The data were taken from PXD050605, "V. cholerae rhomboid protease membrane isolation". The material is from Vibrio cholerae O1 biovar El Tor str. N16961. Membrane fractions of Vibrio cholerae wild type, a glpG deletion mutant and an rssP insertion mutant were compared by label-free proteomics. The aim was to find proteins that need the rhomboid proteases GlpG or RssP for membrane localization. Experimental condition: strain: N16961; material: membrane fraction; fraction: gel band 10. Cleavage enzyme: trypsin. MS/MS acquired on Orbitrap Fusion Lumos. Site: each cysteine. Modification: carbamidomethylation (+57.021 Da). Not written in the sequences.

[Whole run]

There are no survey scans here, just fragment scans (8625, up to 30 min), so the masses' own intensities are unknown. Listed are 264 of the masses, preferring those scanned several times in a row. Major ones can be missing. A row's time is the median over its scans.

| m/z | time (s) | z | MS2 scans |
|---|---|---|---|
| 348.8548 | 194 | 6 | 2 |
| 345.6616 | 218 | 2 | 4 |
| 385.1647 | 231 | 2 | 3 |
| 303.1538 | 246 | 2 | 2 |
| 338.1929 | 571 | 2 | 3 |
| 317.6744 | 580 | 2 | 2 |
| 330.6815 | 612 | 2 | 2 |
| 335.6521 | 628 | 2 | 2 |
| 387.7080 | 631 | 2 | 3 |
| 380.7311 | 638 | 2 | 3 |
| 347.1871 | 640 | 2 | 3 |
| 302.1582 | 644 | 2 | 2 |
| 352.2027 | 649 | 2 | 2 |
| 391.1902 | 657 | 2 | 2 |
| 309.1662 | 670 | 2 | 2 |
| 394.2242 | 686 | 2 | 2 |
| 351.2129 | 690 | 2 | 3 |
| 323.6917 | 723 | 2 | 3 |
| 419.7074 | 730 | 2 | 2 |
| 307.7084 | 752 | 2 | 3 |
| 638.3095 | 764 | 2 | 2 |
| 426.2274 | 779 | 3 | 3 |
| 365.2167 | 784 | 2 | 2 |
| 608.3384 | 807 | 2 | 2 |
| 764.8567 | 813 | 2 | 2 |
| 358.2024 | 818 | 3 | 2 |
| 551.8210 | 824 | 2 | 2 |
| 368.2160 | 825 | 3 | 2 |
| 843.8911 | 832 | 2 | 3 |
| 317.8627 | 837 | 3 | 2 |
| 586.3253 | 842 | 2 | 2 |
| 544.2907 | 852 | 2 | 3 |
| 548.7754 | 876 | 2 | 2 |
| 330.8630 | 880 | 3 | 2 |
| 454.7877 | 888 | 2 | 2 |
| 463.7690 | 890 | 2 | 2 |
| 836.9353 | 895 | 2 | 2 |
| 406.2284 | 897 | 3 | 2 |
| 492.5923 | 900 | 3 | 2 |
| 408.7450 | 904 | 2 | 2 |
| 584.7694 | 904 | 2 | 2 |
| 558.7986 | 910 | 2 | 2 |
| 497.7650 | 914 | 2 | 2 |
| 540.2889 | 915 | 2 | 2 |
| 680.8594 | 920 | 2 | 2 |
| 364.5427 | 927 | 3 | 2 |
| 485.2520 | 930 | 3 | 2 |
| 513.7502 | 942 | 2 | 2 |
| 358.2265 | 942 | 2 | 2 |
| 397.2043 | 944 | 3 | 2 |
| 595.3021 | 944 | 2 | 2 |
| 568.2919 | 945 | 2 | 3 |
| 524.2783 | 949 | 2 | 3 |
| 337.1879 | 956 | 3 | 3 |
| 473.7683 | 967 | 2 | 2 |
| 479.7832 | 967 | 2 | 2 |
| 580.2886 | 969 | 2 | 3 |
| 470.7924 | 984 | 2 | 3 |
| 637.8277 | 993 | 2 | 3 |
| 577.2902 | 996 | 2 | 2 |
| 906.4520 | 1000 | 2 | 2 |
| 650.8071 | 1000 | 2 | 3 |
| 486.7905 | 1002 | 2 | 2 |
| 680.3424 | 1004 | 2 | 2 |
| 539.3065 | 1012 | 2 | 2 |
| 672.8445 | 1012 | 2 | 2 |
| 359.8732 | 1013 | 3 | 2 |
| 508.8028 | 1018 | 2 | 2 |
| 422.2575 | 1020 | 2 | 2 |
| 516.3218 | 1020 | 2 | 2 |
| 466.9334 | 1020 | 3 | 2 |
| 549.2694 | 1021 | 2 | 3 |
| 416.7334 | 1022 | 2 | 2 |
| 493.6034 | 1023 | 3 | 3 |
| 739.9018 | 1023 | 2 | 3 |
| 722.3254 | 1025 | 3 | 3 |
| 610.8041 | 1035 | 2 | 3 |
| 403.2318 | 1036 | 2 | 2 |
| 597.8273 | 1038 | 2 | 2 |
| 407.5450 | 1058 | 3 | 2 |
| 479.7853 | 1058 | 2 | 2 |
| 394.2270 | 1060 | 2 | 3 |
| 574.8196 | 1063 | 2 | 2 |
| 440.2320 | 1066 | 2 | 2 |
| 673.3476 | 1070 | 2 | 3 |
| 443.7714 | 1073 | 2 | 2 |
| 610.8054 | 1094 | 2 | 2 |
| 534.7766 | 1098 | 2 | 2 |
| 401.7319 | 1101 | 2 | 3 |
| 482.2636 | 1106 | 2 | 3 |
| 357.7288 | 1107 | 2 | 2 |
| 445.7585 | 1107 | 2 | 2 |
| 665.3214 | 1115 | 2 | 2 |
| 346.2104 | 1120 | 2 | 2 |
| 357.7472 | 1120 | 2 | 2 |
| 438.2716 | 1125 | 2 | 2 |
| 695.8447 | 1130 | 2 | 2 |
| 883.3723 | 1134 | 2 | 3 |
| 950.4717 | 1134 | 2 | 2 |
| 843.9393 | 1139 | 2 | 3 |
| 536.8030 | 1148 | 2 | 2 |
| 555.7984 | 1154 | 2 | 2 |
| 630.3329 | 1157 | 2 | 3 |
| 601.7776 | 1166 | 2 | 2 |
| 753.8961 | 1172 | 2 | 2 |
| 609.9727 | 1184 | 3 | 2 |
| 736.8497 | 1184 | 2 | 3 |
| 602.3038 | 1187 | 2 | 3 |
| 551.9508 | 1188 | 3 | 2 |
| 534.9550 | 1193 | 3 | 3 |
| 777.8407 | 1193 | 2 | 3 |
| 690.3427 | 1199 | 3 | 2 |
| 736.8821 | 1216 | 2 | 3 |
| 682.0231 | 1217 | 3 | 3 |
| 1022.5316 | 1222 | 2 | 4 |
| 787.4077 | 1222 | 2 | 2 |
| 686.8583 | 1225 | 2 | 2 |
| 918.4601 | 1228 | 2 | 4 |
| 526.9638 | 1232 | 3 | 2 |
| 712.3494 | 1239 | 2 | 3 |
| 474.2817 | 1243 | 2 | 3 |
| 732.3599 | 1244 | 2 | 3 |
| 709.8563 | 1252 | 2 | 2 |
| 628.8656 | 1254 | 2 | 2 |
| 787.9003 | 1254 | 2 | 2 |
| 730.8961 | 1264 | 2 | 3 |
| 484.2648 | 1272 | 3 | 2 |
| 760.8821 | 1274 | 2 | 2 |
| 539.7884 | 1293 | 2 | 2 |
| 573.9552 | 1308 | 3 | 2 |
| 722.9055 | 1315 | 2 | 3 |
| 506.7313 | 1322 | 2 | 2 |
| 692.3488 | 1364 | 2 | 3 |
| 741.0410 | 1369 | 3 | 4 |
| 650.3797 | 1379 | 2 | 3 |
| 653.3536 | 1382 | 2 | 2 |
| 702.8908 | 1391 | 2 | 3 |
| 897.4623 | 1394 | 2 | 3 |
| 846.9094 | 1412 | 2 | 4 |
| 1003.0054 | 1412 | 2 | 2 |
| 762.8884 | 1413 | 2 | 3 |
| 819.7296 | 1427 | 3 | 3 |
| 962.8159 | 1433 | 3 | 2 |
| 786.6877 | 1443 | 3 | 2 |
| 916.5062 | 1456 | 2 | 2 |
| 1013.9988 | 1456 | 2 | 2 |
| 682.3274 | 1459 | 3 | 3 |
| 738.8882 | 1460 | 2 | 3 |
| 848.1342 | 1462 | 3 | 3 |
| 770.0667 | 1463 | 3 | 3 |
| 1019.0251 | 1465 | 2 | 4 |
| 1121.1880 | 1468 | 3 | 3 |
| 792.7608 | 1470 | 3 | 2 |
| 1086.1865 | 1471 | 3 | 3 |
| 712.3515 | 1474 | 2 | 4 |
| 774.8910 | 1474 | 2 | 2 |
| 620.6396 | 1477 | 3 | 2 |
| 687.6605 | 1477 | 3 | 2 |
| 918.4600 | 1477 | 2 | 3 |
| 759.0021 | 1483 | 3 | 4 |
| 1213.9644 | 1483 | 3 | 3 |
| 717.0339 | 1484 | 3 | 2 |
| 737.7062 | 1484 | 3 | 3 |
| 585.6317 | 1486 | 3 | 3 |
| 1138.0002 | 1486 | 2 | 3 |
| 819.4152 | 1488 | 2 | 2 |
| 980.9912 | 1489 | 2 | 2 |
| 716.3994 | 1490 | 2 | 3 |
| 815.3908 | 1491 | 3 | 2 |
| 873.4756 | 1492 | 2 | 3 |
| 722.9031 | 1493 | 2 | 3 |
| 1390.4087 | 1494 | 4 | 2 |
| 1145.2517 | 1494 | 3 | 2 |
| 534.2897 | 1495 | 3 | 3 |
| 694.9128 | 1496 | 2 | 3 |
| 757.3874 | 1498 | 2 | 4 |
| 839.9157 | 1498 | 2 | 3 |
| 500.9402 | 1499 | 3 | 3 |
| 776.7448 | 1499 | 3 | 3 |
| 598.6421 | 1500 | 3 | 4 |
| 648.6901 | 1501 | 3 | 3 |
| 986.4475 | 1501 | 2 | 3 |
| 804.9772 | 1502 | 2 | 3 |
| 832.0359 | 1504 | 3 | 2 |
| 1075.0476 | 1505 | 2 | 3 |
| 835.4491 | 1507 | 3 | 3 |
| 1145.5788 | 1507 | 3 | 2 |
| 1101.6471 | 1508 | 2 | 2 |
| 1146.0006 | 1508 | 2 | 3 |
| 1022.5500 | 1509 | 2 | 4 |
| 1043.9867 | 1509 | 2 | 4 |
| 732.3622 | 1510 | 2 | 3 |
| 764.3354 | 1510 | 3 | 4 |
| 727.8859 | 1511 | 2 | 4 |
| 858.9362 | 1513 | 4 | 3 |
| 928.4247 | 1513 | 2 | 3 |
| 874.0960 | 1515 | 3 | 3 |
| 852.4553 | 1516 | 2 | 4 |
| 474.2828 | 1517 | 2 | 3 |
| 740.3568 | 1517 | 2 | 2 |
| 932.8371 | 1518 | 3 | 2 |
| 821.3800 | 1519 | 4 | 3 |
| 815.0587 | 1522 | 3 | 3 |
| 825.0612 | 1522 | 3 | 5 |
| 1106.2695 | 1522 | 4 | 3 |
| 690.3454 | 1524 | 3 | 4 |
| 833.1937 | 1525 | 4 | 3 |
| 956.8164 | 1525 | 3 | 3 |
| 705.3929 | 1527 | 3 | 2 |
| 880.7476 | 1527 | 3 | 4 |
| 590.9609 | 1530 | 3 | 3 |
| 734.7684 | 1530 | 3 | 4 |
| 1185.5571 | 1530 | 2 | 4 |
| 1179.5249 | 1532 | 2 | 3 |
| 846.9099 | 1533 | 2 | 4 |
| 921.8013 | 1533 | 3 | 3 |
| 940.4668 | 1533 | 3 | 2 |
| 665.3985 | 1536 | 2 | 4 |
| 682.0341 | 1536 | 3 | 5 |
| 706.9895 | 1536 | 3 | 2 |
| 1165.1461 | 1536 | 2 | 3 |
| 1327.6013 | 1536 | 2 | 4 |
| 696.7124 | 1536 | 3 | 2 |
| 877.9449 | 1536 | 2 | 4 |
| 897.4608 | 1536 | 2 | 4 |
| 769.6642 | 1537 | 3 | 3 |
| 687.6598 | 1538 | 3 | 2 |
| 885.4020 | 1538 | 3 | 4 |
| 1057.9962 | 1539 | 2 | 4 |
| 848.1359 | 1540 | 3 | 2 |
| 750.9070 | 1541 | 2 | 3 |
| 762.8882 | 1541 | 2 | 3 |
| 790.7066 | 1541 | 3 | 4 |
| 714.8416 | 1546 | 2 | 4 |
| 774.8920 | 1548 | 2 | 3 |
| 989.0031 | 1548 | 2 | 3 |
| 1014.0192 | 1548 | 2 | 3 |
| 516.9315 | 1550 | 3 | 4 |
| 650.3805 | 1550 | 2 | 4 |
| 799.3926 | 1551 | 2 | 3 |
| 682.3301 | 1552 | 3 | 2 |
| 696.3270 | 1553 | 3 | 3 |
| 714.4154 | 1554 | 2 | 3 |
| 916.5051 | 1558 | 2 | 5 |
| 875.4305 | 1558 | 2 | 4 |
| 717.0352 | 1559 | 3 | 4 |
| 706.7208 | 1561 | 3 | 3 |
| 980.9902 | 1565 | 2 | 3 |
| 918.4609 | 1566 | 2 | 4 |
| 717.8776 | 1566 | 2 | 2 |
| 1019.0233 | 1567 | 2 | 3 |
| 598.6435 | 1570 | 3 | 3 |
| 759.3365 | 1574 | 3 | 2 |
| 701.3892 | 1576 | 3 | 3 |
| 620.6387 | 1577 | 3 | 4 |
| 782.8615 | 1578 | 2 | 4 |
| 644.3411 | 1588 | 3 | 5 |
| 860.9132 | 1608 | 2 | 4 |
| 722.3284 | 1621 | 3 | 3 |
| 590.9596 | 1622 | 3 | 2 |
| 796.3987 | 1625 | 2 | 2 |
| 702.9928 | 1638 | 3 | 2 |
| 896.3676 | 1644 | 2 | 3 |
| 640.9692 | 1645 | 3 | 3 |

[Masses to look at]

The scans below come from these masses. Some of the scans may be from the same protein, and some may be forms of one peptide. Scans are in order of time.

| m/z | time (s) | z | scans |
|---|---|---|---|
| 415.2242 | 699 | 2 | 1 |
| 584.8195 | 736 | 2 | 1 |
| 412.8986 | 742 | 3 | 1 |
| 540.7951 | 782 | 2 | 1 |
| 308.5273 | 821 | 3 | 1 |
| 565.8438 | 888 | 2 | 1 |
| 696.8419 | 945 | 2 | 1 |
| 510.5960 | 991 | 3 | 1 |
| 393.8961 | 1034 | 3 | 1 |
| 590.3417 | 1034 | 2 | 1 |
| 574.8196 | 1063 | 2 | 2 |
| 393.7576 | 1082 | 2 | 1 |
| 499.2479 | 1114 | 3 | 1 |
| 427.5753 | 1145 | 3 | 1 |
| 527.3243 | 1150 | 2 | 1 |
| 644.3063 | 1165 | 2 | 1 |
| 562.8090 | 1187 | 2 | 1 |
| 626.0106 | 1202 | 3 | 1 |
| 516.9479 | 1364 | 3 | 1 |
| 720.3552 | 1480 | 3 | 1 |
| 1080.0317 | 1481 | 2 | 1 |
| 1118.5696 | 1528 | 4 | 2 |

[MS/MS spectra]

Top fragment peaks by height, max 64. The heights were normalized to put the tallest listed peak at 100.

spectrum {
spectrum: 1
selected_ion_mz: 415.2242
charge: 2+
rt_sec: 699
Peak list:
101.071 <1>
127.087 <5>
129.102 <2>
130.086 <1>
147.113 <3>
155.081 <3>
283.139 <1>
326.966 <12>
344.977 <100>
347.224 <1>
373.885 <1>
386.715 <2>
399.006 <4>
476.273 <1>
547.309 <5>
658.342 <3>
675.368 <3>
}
Peak assignments: 147.113 y1, 347.224 y3, 476.273 y4, 547.309 y5, 675.368 y6, 386.715 y7²⁺, 155.081 b2, 283.139 b3, 129.102 y1-H2O, 130.086 y1-NH3, 658.342 y6-NH3, 127.087 a2, 101.071 imm(Q)
ID: GPQAESIK (secure)

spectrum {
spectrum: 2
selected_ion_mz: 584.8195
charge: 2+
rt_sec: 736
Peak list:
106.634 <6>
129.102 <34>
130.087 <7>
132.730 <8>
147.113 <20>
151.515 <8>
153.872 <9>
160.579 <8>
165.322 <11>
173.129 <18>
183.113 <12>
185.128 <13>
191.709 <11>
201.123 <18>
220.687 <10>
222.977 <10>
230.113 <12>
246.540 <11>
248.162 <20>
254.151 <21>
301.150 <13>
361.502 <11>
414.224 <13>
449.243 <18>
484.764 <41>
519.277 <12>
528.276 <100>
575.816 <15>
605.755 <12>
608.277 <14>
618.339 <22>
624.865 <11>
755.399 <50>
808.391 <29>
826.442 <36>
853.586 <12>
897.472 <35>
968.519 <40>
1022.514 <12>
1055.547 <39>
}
Peak assignments: 147.113 y1, 248.162 y2, 618.339 y5, 755.399 y6, 826.442 y7, 897.472 y8, 449.243 y8²⁺, 968.519 y9, 484.764 y9²⁺, 1055.547 y10, 528.276 y10²⁺, 201.123 b2, 808.391 b8, 1022.514 b10, 129.102 y1-H2O, 130.087 y1-NH3, 519.277 y10-H2O²⁺, 183.113 b2-H2O, 254.151 b3-H2O, 173.129 a2, 575.816 precursor-H2O²⁺, 230.113 internal-SAA, 301.150 internal-SAAA
ID: ISAAAHQELTK (secure)

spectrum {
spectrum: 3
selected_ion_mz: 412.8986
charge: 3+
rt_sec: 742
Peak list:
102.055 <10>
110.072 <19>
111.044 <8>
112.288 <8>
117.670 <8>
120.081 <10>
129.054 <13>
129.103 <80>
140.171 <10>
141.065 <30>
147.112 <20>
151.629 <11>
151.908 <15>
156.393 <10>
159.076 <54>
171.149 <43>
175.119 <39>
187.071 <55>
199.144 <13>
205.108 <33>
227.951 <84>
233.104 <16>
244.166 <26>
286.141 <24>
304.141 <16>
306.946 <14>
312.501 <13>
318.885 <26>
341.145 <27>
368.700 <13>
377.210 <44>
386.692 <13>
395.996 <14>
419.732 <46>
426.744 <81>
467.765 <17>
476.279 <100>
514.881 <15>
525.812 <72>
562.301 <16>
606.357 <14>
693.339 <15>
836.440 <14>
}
Peak assignments: 175.119 y1, 377.210 y6²⁺, 426.744 y7²⁺, 476.279 y8²⁺, 525.812 y9²⁺, 187.071 b2, 286.141 b3, 368.700 y6-NH3²⁺, 467.765 y8-NH3²⁺, 159.076 a2, 171.149 internal-VV-CO, 199.144 internal-VV, 102.055 imm(E), 110.072 imm(H)
ID: GEVVVGHEVRR (secure)

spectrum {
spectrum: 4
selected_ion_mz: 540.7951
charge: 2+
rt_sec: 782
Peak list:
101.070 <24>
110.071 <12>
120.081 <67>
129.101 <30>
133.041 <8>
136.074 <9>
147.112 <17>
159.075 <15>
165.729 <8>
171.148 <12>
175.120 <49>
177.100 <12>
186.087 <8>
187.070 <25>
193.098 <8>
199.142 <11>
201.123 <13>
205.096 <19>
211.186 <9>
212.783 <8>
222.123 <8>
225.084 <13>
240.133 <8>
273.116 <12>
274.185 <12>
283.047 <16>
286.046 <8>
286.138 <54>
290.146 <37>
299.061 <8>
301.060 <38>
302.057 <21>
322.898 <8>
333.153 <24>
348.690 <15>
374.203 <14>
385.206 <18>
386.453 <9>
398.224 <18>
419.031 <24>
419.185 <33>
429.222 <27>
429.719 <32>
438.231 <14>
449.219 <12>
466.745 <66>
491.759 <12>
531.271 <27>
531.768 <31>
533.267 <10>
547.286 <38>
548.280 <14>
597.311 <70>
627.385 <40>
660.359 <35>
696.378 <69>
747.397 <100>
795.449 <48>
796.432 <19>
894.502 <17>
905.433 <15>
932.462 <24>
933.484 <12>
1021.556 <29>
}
Against scan 3, this peptide measures about 156.10 Da lighter. Recurring here: scan 3's b2, b3 and y1. Shifted by that mass, divided by the ion's charge: that scan's y7²⁺ to 348.690 (y6²⁺ here), y8²⁺ to 398.224 (y7²⁺ here).
Peak assignments: 175.120 y1, 274.185 y2, 597.311 y5, 696.378 y6, 348.690 y6²⁺, 795.449 y7, 398.224 y7²⁺, 894.502 y8, 187.070 b2, 286.138 b3, 385.206 b4, 290.146 y5-H2O²⁺, 159.075 a2, 110.071 imm(H)
ID: GEVVVGHEVR (secure)

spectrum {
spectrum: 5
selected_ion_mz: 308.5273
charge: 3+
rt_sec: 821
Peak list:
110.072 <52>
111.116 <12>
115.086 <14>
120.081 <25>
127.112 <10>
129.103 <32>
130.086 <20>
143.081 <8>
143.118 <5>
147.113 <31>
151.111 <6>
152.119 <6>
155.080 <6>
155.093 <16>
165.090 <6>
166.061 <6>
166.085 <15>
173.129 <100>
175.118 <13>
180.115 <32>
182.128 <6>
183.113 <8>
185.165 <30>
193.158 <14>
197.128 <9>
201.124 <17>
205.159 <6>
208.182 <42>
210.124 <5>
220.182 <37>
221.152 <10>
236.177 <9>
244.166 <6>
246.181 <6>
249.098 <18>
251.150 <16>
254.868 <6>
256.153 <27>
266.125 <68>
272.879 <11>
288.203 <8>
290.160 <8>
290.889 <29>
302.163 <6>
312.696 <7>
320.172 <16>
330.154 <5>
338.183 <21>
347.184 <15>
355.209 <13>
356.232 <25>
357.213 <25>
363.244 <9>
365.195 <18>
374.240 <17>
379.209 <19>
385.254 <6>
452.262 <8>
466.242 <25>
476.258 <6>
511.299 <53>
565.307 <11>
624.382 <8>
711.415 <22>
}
Peak assignments: 147.113 y1, 246.181 y2, 374.240 y3, 511.299 y4, 256.153 y4²⁺, 624.382 y5, 312.696 y5²⁺, 711.415 y6, 129.103 y1-H2O, 130.086 y1-NH3, 356.232 y3-H2O, 357.213 y3-NH3, 185.165 a2, 320.172 internal-SIH-H2O, 338.183 internal-SIH, 365.195 internal-HQV, 379.209 internal-IHQ, 466.242 internal-SIHQ, 110.072 imm(H)
ID: VLSIHQVK (secure)

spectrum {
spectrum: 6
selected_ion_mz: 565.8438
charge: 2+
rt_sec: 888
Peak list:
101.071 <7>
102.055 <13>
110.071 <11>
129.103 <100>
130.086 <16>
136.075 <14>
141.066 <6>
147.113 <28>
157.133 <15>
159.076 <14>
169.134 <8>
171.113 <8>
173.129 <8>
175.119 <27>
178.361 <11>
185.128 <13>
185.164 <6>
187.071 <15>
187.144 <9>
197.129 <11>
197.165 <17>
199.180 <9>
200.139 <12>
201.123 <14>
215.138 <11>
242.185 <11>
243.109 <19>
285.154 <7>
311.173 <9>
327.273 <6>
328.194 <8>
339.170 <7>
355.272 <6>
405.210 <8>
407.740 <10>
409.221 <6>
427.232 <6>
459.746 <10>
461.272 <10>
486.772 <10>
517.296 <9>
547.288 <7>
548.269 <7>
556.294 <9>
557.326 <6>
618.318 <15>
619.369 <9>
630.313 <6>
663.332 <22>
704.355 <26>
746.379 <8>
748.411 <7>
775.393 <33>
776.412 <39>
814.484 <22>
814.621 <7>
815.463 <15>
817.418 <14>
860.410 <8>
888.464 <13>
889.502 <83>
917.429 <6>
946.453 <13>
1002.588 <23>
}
Peak assignments: 147.113 y1, 461.272 y4, 776.412 y7, 889.502 y8, 1002.588 y9, 242.185 b2, 355.272 b3, 129.103 y1-H2O, 130.086 y1-NH3, 327.273 a3, 557.326 precursor-NH3²⁺, 102.055 imm(E)
ID: KILEVSKADK (secure)

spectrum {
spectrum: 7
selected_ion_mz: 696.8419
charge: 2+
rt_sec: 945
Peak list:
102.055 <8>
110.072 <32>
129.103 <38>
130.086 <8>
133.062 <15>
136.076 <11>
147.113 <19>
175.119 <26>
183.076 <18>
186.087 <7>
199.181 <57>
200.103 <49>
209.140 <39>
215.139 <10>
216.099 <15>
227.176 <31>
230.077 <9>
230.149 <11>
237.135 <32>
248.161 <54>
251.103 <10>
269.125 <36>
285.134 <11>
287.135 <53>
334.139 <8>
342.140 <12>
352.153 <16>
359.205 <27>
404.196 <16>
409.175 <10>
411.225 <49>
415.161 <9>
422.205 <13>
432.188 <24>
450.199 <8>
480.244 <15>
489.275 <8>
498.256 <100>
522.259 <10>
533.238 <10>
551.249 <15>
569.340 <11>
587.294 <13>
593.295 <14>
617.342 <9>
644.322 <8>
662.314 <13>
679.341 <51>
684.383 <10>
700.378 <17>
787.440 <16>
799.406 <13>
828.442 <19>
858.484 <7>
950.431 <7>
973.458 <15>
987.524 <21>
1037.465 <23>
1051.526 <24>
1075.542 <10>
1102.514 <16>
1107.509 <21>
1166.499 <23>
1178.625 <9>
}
Peak assignments: 147.113 y1, 409.175 y3, 522.259 y4, 593.295 y5, 950.431 y8, 1037.465 y9, 1166.499 y10, 227.176 b2, 129.103 y1-H2O, 130.086 y1-NH3, 973.458 y9-CH4SO, 199.181 a2, 102.055 imm(E)
ID: LLESDNQALM[Oxidation]DK (probable)

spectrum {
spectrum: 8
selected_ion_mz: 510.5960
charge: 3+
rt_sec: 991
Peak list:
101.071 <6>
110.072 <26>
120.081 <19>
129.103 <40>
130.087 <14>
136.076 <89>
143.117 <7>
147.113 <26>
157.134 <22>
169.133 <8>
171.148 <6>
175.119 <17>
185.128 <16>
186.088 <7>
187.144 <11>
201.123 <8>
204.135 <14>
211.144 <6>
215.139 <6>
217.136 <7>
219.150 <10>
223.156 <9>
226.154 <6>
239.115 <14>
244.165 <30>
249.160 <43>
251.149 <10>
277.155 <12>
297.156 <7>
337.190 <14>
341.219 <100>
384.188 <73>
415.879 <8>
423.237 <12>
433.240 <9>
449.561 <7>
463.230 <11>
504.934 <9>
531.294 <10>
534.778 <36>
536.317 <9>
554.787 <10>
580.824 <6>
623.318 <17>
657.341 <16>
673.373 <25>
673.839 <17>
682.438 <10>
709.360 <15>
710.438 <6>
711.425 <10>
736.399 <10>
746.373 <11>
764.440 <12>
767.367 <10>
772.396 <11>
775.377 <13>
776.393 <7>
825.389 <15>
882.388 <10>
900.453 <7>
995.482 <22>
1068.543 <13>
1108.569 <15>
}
Peak assignments: 147.113 y1, 244.165 y2, 772.396 y6, 900.453 y7, 1068.543 y9, 534.778 y9²⁺, 277.155 b2, 129.103 y1-H2O, 130.087 y1-NH3, 226.154 y2-H2O, 249.160 a2, 297.156 internal-PAQ, 463.230 internal-HVEP, 101.071 imm(Q), 110.072 imm(H), 136.076 imm(Y)
ID: YLANPAQYHVEPK (secure)
Another precursor seems to contribute: IATHILDYRDEGK [z=3] - 185.128 b2, 204.135 y2, 423.237 b4, 536.317 b5, 767.367 y6, 882.388 y7, 995.482 y8, 1108.569 y9

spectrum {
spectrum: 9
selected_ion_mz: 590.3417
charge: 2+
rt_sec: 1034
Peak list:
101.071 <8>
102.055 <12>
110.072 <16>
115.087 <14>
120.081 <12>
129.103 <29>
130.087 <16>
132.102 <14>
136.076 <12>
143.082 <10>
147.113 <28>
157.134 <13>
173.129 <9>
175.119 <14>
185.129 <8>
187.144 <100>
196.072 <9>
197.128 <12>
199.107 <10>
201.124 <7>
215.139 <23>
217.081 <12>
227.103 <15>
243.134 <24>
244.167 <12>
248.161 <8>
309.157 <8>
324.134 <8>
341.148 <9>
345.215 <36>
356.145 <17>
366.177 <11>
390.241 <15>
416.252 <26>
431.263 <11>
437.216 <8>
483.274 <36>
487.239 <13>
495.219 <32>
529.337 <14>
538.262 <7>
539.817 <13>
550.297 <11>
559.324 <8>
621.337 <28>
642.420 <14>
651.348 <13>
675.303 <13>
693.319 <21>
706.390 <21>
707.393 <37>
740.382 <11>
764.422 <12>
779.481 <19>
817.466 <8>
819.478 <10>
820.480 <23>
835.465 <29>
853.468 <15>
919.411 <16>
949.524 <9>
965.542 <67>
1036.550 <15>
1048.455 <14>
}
Peak assignments: 147.113 y1, 248.161 y2, 345.215 y3, 416.252 y4, 529.337 y5, 642.420 y6, 779.481 y7, 390.241 y7²⁺, 965.542 y9, 483.274 y9²⁺, 539.817 y10²⁺, 215.139 b2, 538.262 b5, 651.348 b6, 764.422 b7, 835.465 b8, 129.103 y1-H2O, 130.087 y1-NH3, 197.128 b2-H2O, 817.466 b8-H2O, 187.144 a2, 244.167 a3, 157.134 internal-LA-CO, 185.129 internal-LA, 199.107 internal-PT, 437.216 internal-IGEH, 102.055 imm(E), 110.072 imm(H)
ID: TIGEHLLAPTK (secure)
Another precursor seems to contribute: AASEIFQGGAVK [z=2] - 143.082 b2, 431.263 y5, 559.324 y6, 706.390 y7, 819.478 y8

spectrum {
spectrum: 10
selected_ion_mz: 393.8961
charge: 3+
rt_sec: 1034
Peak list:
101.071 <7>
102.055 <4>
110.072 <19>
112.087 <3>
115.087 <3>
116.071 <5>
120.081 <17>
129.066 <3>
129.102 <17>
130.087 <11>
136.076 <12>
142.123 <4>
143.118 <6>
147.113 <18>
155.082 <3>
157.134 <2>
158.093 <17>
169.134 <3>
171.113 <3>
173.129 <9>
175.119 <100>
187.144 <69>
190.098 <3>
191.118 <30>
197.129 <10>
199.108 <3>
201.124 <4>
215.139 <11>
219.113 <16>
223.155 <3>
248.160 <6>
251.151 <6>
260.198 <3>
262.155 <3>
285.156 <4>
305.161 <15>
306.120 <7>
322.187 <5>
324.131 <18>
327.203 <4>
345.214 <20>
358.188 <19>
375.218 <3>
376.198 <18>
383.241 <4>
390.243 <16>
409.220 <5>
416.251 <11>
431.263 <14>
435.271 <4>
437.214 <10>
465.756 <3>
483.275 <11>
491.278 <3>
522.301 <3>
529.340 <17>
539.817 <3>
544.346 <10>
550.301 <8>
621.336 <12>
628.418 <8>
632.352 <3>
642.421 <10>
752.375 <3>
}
Same neutral mass as scan 9, in a different charge state and at about the same time. Shared peaks include scan 9's y2, y3, y4, y5, y6, y7²⁺, y9²⁺ and y10²⁺.
Peak assignments: 147.113 y1, 248.160 y2, 345.214 y3, 416.251 y4, 529.340 y5, 642.421 y6, 390.243 y7²⁺, 483.275 y9²⁺, 539.817 y10²⁺, 215.139 b2, 129.102 y1-H2O, 130.087 y1-NH3, 116.071 y2-NH3²⁺, 327.203 y3-H2O, 197.129 b2-H2O, 187.144 a2, 306.120 internal-GEH-H2O, 324.131 internal-GEH, 435.271 internal-HLLA, 437.214 internal-IGEH, 102.055 imm(E), 110.072 imm(H)
ID: TIGEHLLAPTK (secure)

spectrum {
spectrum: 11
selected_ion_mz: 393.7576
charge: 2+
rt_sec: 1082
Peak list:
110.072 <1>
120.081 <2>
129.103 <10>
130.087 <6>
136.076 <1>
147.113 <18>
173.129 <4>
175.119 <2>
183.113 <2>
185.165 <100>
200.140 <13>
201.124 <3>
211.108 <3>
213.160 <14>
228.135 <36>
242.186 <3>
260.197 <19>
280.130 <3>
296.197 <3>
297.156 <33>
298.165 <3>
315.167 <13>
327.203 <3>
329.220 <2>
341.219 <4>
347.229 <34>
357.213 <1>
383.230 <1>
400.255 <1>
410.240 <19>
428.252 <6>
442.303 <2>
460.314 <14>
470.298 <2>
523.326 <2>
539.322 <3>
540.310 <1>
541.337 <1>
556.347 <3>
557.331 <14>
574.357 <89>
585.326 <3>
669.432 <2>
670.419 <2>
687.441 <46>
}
Peak assignments: 147.113 y1, 260.197 y2, 347.229 y3, 460.314 y4, 574.357 y5, 687.441 y6, 213.160 b2, 327.203 b3, 129.103 y1-H2O, 130.087 y1-NH3, 242.186 y2-H2O, 329.220 y3-H2O, 442.303 y4-H2O, 556.347 y5-H2O, 557.331 y5-NH3, 669.432 y6-H2O, 670.419 y6-NH3, 185.165 a2, 173.129 internal-LS-CO, 183.113 internal-LS-H2O, 200.140 internal-IN-CO, 201.124 internal-LS, 228.135 internal-IN, 297.156 internal-NLS-H2O, 315.167 internal-NLS, 341.219 internal-INL, 428.252 internal-INLS
ID: VINLSIK (secure)

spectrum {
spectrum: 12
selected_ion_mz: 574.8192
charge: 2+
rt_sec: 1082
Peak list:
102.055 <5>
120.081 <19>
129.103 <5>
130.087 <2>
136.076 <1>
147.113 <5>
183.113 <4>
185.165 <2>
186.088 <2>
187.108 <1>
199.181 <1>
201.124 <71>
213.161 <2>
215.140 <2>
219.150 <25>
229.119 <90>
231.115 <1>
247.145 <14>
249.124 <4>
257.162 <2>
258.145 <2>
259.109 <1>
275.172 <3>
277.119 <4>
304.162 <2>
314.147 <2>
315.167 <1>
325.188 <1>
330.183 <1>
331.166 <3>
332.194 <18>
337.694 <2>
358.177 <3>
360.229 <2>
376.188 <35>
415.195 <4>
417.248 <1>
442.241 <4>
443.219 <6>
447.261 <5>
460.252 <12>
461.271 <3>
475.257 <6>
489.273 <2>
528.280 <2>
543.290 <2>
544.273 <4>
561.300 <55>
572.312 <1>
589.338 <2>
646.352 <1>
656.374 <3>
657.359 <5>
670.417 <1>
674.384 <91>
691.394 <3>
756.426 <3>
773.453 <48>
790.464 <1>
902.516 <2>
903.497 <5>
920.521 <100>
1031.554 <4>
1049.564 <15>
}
Peak assignments: 147.113 y1, 275.172 y2, 332.194 y3, 460.252 y4, 561.300 y5, 674.384 y6, 337.694 y6²⁺, 773.453 y7, 920.521 y8, 1049.564 y9, 229.119 b2, 376.188 b3, 475.257 b4, 129.103 y1-H2O, 130.087 y1-NH3, 257.162 y2-H2O, 258.145 y2-NH3, 315.167 y3-NH3, 442.241 y4-H2O, 543.290 y5-H2O, 544.273 y5-NH3, 656.374 y6-H2O, 657.359 y6-NH3, 756.426 y7-NH3, 902.516 y8-H2O, 903.497 y8-NH3, 1031.554 y9-H2O, 358.177 b3-H2O, 201.124 a2, 447.261 a4, 185.165 internal-VI-CO, 186.088 internal-QG, 213.161 internal-VI, 215.140 internal-IT, 219.150 internal-FV-CO, 247.145 internal-FV, 249.124 internal-EF-CO, 259.109 internal-EF-H2O, 277.119 internal-EF, 314.147 internal-QGQ, 360.229 internal-FVI, 415.195 internal-TQGQ, 489.273 internal-EFVI, 102.055 imm(E), 120.081 imm(F)
ID: VEFVITQGQK (secure)

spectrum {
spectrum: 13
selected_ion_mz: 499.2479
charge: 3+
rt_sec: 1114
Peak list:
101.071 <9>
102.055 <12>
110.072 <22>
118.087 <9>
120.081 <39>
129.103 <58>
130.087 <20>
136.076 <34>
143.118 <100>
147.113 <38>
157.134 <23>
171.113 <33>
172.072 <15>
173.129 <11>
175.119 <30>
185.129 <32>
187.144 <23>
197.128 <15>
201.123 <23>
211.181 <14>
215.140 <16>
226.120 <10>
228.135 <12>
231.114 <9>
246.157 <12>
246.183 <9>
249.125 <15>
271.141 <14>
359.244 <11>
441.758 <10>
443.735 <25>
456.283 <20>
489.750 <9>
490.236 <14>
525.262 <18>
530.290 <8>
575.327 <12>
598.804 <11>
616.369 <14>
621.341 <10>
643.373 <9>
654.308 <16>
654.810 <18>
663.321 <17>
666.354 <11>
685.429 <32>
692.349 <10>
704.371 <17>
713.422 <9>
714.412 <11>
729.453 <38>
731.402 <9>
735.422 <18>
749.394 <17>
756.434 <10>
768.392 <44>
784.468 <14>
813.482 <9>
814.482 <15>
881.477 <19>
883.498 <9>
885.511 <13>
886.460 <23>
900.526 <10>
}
Peak assignments: 147.113 y1, 246.183 y2, 621.341 y5, 749.394 y6, 886.460 y7, 443.735 y7²⁺, 525.262 y8²⁺, 598.804 y9²⁺, 663.321 y10²⁺, 171.113 b2, 129.103 y1-H2O, 130.087 y1-NH3, 654.308 y10-H2O²⁺, 654.810 y10-NH3²⁺, 143.118 a2, 101.071 imm(Q), 102.055 imm(E), 110.072 imm(H), 120.081 imm(F), 136.076 imm(Y)
ID: AVEFYHQNFNVK (secure)

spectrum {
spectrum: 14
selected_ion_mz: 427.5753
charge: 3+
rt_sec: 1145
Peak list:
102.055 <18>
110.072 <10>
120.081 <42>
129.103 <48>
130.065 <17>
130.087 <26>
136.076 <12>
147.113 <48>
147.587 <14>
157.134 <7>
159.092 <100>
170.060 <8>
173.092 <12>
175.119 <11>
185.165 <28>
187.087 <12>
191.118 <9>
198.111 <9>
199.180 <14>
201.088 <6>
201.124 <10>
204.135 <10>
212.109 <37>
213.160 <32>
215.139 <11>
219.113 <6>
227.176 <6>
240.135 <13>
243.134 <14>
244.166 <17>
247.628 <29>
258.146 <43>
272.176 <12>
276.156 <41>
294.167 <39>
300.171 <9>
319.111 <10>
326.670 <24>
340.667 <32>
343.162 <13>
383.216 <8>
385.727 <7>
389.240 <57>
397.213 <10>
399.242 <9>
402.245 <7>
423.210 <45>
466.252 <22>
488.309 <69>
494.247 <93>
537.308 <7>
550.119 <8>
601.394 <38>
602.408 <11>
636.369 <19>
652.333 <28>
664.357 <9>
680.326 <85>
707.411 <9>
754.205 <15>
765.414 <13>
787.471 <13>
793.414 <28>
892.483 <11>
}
Peak assignments: 147.113 y1, 276.156 y2, 389.240 y3, 488.309 y4, 601.394 y5, 787.471 y6, 294.167 b2, 147.587 b2²⁺, 423.210 b3, 212.109 b3²⁺, 494.247 b4, 247.628 b4²⁺, 680.326 b5, 340.667 b5²⁺, 793.414 b6, 397.213 b6²⁺, 892.483 b7, 129.103 y1-H2O, 130.087 y1-NH3, 258.146 y2-H2O, 385.727 y6-NH3²⁺, 466.252 a4, 652.333 a5, 765.414 a6, 173.092 internal-EA-CO, 185.165 internal-IV-CO, 201.088 internal-EA, 213.160 internal-IV, 215.139 internal-LE-CO, 243.134 internal-LE, 272.176 internal-WI-CO, 300.171 internal-WI, 399.242 internal-WIV, 102.055 imm(E), 110.072 imm(H), 159.092 imm(W)
ID: RHEAWIVLEK (secure)

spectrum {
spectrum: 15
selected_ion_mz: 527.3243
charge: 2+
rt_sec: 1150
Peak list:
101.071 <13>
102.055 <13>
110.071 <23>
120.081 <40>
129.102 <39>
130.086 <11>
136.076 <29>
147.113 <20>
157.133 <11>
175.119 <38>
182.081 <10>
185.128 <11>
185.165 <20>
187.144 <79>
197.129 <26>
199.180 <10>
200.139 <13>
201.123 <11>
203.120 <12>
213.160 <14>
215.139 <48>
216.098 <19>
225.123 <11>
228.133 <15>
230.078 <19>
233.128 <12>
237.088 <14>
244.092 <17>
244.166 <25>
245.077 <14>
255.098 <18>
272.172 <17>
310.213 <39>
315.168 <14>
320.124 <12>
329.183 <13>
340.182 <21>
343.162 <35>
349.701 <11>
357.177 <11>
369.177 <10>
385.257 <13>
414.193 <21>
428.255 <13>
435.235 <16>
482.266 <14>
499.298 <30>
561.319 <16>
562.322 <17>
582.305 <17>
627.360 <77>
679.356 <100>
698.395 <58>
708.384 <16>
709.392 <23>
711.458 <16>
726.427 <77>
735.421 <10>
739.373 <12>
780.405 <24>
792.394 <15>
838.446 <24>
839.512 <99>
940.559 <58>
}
Peak assignments: 175.119 y1, 385.257 y3, 499.298 y4, 627.360 y5, 726.427 y6, 839.512 y7, 940.559 y8, 215.139 b2, 197.129 b2-H2O, 310.213 b3-H2O, 187.144 a2, 101.071 imm(Q)
ID: ITLVQNPIR (secure)

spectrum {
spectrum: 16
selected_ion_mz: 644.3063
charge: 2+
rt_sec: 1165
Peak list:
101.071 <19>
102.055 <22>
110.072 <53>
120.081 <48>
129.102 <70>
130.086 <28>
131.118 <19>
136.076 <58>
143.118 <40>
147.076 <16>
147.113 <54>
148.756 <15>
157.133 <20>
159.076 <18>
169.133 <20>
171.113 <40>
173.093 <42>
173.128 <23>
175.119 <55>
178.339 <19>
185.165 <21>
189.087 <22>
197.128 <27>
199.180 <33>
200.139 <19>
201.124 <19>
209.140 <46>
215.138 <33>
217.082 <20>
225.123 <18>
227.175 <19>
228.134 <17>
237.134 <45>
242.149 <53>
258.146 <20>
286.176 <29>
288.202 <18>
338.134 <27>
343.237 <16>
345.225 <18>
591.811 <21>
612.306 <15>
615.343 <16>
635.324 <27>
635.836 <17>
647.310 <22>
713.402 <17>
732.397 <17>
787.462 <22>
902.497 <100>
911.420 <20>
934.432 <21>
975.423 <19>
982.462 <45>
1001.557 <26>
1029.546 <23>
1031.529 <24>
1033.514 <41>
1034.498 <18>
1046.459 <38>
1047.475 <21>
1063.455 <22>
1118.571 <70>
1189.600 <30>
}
Peak assignments: 147.113 y1, 975.423 y8, 1046.459 y9, 242.149 b2, 129.102 y1-H2O, 130.086 y1-NH3, 911.420 y8-CH4SO, 982.462 y9-CH4SO, 225.123 b2-NH3, 612.306 precursor-CH4SO²⁺, 101.071 imm(Q), 120.081 imm(F)
ID: LQASFDNFAM[Oxidation]K (probable)

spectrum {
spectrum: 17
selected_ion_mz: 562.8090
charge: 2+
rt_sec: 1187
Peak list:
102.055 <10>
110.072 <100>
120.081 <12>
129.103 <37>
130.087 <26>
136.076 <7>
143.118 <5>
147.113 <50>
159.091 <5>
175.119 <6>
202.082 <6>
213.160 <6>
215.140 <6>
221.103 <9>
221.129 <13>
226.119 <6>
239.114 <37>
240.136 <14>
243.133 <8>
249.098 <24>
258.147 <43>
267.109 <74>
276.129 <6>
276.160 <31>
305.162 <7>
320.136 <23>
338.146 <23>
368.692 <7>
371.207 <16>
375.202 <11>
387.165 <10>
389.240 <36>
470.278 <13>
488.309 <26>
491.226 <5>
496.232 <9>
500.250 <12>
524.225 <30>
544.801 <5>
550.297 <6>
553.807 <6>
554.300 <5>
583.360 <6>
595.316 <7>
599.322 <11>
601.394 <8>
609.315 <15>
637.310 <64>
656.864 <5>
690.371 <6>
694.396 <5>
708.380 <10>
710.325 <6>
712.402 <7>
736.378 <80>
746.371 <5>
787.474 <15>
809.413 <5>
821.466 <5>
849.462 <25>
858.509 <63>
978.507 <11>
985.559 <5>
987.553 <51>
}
Compared with scan 14, this peptide measures about 156.10 Da lighter. The peaks in common include that scan's y1, y3, y4, y5 and y6. Shifted by that mass: scan 14's b3 to 267.109 (b2 here), b4 to 338.146 (b3 here), b5 to 524.225 (b4 here), b6 to 637.310 (b5 here), b7 to 736.378 (b6 here).
Peak assignments: 147.113 y1, 389.240 y3, 488.309 y4, 601.394 y5, 787.474 y6, 858.509 y7, 987.553 y8, 267.109 b2, 338.146 b3, 524.225 b4, 637.310 b5, 736.378 b6, 368.692 b6²⁺, 849.462 b7, 978.507 b8, 129.103 y1-H2O, 130.087 y1-NH3, 258.147 y2-H2O, 249.098 b2-H2O, 320.136 b3-H2O, 239.114 a2, 496.232 a4, 609.315 a5, 708.380 a6, 821.466 a7, 553.807 precursor-H2O²⁺, 554.300 precursor-NH3²⁺, 213.160 internal-IV, 215.140 internal-LE-CO, 243.133 internal-LE, 371.207 internal-AWI, 387.165 internal-EAW, 470.278 internal-AWIV, 500.250 internal-EAWI, 102.055 imm(E), 110.072 imm(H), 159.091 imm(W)
ID: HEAWIVLEK (secure)

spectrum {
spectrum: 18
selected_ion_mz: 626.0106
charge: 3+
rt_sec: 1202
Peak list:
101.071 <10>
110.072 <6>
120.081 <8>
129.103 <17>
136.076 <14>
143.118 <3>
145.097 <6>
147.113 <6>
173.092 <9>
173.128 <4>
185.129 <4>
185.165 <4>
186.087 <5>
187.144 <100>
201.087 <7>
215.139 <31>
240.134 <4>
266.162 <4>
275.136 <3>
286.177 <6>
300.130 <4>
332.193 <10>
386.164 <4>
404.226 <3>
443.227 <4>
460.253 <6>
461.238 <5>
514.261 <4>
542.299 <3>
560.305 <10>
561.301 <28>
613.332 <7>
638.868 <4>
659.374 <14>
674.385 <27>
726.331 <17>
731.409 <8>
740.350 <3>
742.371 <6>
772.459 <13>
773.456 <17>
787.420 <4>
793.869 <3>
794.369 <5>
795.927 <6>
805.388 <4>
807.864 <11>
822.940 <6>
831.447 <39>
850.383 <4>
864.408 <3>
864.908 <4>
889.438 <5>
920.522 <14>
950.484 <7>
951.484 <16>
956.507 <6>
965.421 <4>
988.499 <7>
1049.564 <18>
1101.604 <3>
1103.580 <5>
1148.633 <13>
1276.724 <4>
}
Relative to scan 12, this peptide measures about 727.39 Da heavier. Shared peaks include scan 12's y1, y3, y4, y5, y6, y7, y8 and y9. Moved by the same mass: scan 12's b2 to 956.507 (b9 here), b3 to 1103.580 (b10 here).
Peak assignments: 147.113 y1, 332.193 y3, 460.253 y4, 561.301 y5, 674.385 y6, 773.456 y7, 920.522 y8, 1049.564 y9, 1148.633 y10, 1276.724 y11, 638.868 y11²⁺, 731.409 y13²⁺, 795.927 y14²⁺, 831.447 y15²⁺, 215.139 b2, 286.177 b3, 956.507 b9, 1103.580 b10, 129.103 y1-H2O, 443.227 y4-NH3, 787.420 y14-NH3²⁺, 822.940 y15-NH3²⁺, 187.144 a2, 173.092 internal-AE-CO, 185.129 internal-LA, 186.087 internal-GQ, 201.087 internal-AE, 101.071 imm(Q), 120.081 imm(F)
ID: TLAEGQKVEFVITQGQK (secure)

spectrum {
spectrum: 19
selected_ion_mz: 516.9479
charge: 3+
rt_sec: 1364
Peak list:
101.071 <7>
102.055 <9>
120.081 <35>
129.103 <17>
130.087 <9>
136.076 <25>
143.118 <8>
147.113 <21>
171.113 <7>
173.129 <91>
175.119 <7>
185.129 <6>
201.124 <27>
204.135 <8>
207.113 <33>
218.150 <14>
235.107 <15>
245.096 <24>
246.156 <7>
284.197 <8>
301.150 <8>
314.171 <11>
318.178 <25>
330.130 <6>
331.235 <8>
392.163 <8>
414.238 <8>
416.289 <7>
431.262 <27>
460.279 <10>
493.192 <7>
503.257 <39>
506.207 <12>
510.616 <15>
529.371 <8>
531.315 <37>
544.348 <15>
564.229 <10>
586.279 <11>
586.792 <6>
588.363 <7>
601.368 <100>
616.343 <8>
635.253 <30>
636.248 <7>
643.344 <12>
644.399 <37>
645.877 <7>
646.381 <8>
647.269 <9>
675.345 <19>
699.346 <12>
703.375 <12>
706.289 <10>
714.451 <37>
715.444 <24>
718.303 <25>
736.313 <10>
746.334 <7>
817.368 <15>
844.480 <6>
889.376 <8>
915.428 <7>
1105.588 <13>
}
Peak assignments: 147.113 y1, 204.135 y2, 318.178 y3, 431.262 y4, 544.348 y5, 601.368 y6, 714.451 y7, 235.107 b2, 493.192 b4, 564.229 b5, 736.313 b7, 129.103 y1-H2O, 130.087 y1-NH3, 301.150 y3-NH3, 414.238 y4-NH3, 718.303 b7-H2O, 817.368 b8-H2O, 207.113 a2, 284.197 internal-IGI, 330.130 internal-EEA, 102.055 imm(E), 136.076 imm(Y)
ID: AYEEAATVIGIINGK (secure)

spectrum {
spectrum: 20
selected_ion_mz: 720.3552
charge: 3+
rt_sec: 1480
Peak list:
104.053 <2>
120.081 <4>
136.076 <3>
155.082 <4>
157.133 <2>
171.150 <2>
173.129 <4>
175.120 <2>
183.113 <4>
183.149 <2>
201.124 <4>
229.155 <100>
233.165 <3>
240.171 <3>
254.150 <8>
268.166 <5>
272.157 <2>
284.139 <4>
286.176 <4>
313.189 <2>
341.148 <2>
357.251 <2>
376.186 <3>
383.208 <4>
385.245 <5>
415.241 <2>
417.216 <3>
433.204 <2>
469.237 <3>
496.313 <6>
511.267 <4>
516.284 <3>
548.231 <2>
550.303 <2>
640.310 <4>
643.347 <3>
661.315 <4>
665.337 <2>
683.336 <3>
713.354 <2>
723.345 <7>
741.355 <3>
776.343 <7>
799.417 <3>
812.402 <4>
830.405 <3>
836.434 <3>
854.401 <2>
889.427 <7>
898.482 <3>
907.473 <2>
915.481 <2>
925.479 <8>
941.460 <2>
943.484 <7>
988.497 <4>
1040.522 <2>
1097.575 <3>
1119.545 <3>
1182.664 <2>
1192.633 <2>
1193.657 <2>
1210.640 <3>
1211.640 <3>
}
Peak assignments: 175.120 y1, 433.204 y3, 548.231 y4, 661.315 y5, 776.343 y6, 889.427 y7, 988.497 y8, 1119.545 y9, 313.189 b3, 713.354 b7, 941.460 b9, 1040.522 b10, 171.150 a2, 104.053 imm(M)
ID: VVNVGDEVEVMVLDIDEER (secure)

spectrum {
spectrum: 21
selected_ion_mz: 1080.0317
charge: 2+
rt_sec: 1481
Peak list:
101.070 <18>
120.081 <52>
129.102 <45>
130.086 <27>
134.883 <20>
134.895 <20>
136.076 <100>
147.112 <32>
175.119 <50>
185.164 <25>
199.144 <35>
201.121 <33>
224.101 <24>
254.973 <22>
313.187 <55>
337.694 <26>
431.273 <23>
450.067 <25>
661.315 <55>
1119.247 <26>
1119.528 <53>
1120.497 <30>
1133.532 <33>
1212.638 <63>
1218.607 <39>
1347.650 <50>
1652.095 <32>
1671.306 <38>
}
Same neutral mass as scan 20, at another charge and at about the same time. Recurring here: that scan's b3, y1, y5 and y9.
Peak assignments: 175.119 y1, 661.315 y5, 1119.528 y9, 1218.607 y10, 1347.650 y11, 199.144 b2, 313.187 b3
ID: VVNVGDEVEVMVLDIDEER (probable)

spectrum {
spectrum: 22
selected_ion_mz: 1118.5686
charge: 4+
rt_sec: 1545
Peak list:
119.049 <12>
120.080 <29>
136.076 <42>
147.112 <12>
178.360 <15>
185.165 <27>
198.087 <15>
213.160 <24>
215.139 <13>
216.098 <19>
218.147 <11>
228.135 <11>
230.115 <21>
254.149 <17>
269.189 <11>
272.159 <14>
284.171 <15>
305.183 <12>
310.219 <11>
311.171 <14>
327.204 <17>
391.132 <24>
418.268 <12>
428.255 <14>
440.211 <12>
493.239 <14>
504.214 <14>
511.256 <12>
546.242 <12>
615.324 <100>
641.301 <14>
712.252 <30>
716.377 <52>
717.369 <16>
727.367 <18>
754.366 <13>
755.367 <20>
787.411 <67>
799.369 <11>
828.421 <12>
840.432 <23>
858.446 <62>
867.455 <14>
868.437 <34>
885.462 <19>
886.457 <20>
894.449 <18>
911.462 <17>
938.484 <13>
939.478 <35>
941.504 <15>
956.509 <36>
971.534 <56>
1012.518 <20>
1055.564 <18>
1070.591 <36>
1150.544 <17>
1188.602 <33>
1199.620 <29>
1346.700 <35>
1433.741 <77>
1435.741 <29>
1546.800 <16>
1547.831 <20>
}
Peak assignments: no assignments
ID: none found

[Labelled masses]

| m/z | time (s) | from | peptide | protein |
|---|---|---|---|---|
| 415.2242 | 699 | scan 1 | GPQAESIK | Cold shock DNA-binding domain protein (Q9KMY2) |
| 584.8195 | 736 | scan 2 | ISAAAHQELTK | NADH dehydrogenase (Q9KQV8) |
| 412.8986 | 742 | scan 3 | GEVVVGHEVRR | Lipoprotein (Q9KVL0) |
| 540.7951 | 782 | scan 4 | GEVVVGHEVR | Lipoprotein (Q9KVL0) |
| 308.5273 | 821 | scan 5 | VLSIHQVK | ubiU |
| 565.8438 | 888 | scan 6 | KILEVSKADK | purM |
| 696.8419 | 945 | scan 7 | LLESDNQALM[Oxidation]DK | lpxB |
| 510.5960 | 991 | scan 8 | YLANPAQYHVEPK | ubiU |
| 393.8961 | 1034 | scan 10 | TIGEHLLAPTK | purM |
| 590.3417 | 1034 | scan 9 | TIGEHLLAPTK | purM |
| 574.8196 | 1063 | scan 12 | VEFVITQGQK | Cold shock DNA-binding domain protein (Q9KMY2) |
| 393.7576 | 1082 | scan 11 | VINLSIK | 30S ribosomal protein S1 (Q9KQT3) |
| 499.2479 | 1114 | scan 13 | AVEFYHQNFNVK | ubiU |
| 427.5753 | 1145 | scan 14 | RHEAWIVLEK | 30S ribosomal protein S1 (Q9KQT3) |
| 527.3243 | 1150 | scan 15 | ITLVQNPIR | Lipoprotein (Q9KVL0) |
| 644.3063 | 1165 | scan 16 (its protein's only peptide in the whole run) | LQASFDNFAM[Oxidation]K | VC_1873 (rests on one peptide) |
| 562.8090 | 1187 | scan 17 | HEAWIVLEK | 30S ribosomal protein S1 (Q9KQT3) |
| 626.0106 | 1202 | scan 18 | TLAEGQKVEFVITQGQK | Cold shock DNA-binding domain protein (Q9KMY2) |
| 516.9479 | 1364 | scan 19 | AYEEAATVIGIINGK | 30S ribosomal protein S1 (Q9KQT3) |
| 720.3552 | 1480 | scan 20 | VVNVGDEVEVMVLDIDEER | 30S ribosomal protein S1 (Q9KQT3) |
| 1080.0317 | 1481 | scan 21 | VVNVGDEVEVMVLDIDEER | 30S ribosomal protein S1 (Q9KQT3) |
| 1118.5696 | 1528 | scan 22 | unlabelled | - |

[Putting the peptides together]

- Scans 1, 12 and 18: 3 peptides of Cold shock DNA-binding domain protein (VC_A0184, Q9KMY2). These scans cover residues 43-67 of its 69 residues.
- Scans 3, 4 and 15: 3 peptides of Lipoprotein (VC_0132, Q9KVL0). These scans cover residues 53-63 and 437-445 of its 514 residues.
- Scans 5, 8 and 13: 3 peptides of Ubiquinone biosynthesis protein UbiU (ubiU, Q9KU71). These scans cover residues 125-136, 143-150 and 301-313 of its 337 residues.
- Scans 6, 9 and 10: 2 peptides of Phosphoribosylformylglycinamidine cyclo-ligase (purM, Q9KPY6). These scans cover residues 200-209 and 217-227 of its 346 residues.
- Scans 11, 14, 17, 19, 20 and 21: 5 peptides of 30S ribosomal protein S1 (VC_1915, Q9KQT3). These scans cover residues 91-115, 321-339 and 514-520 of its 556 residues.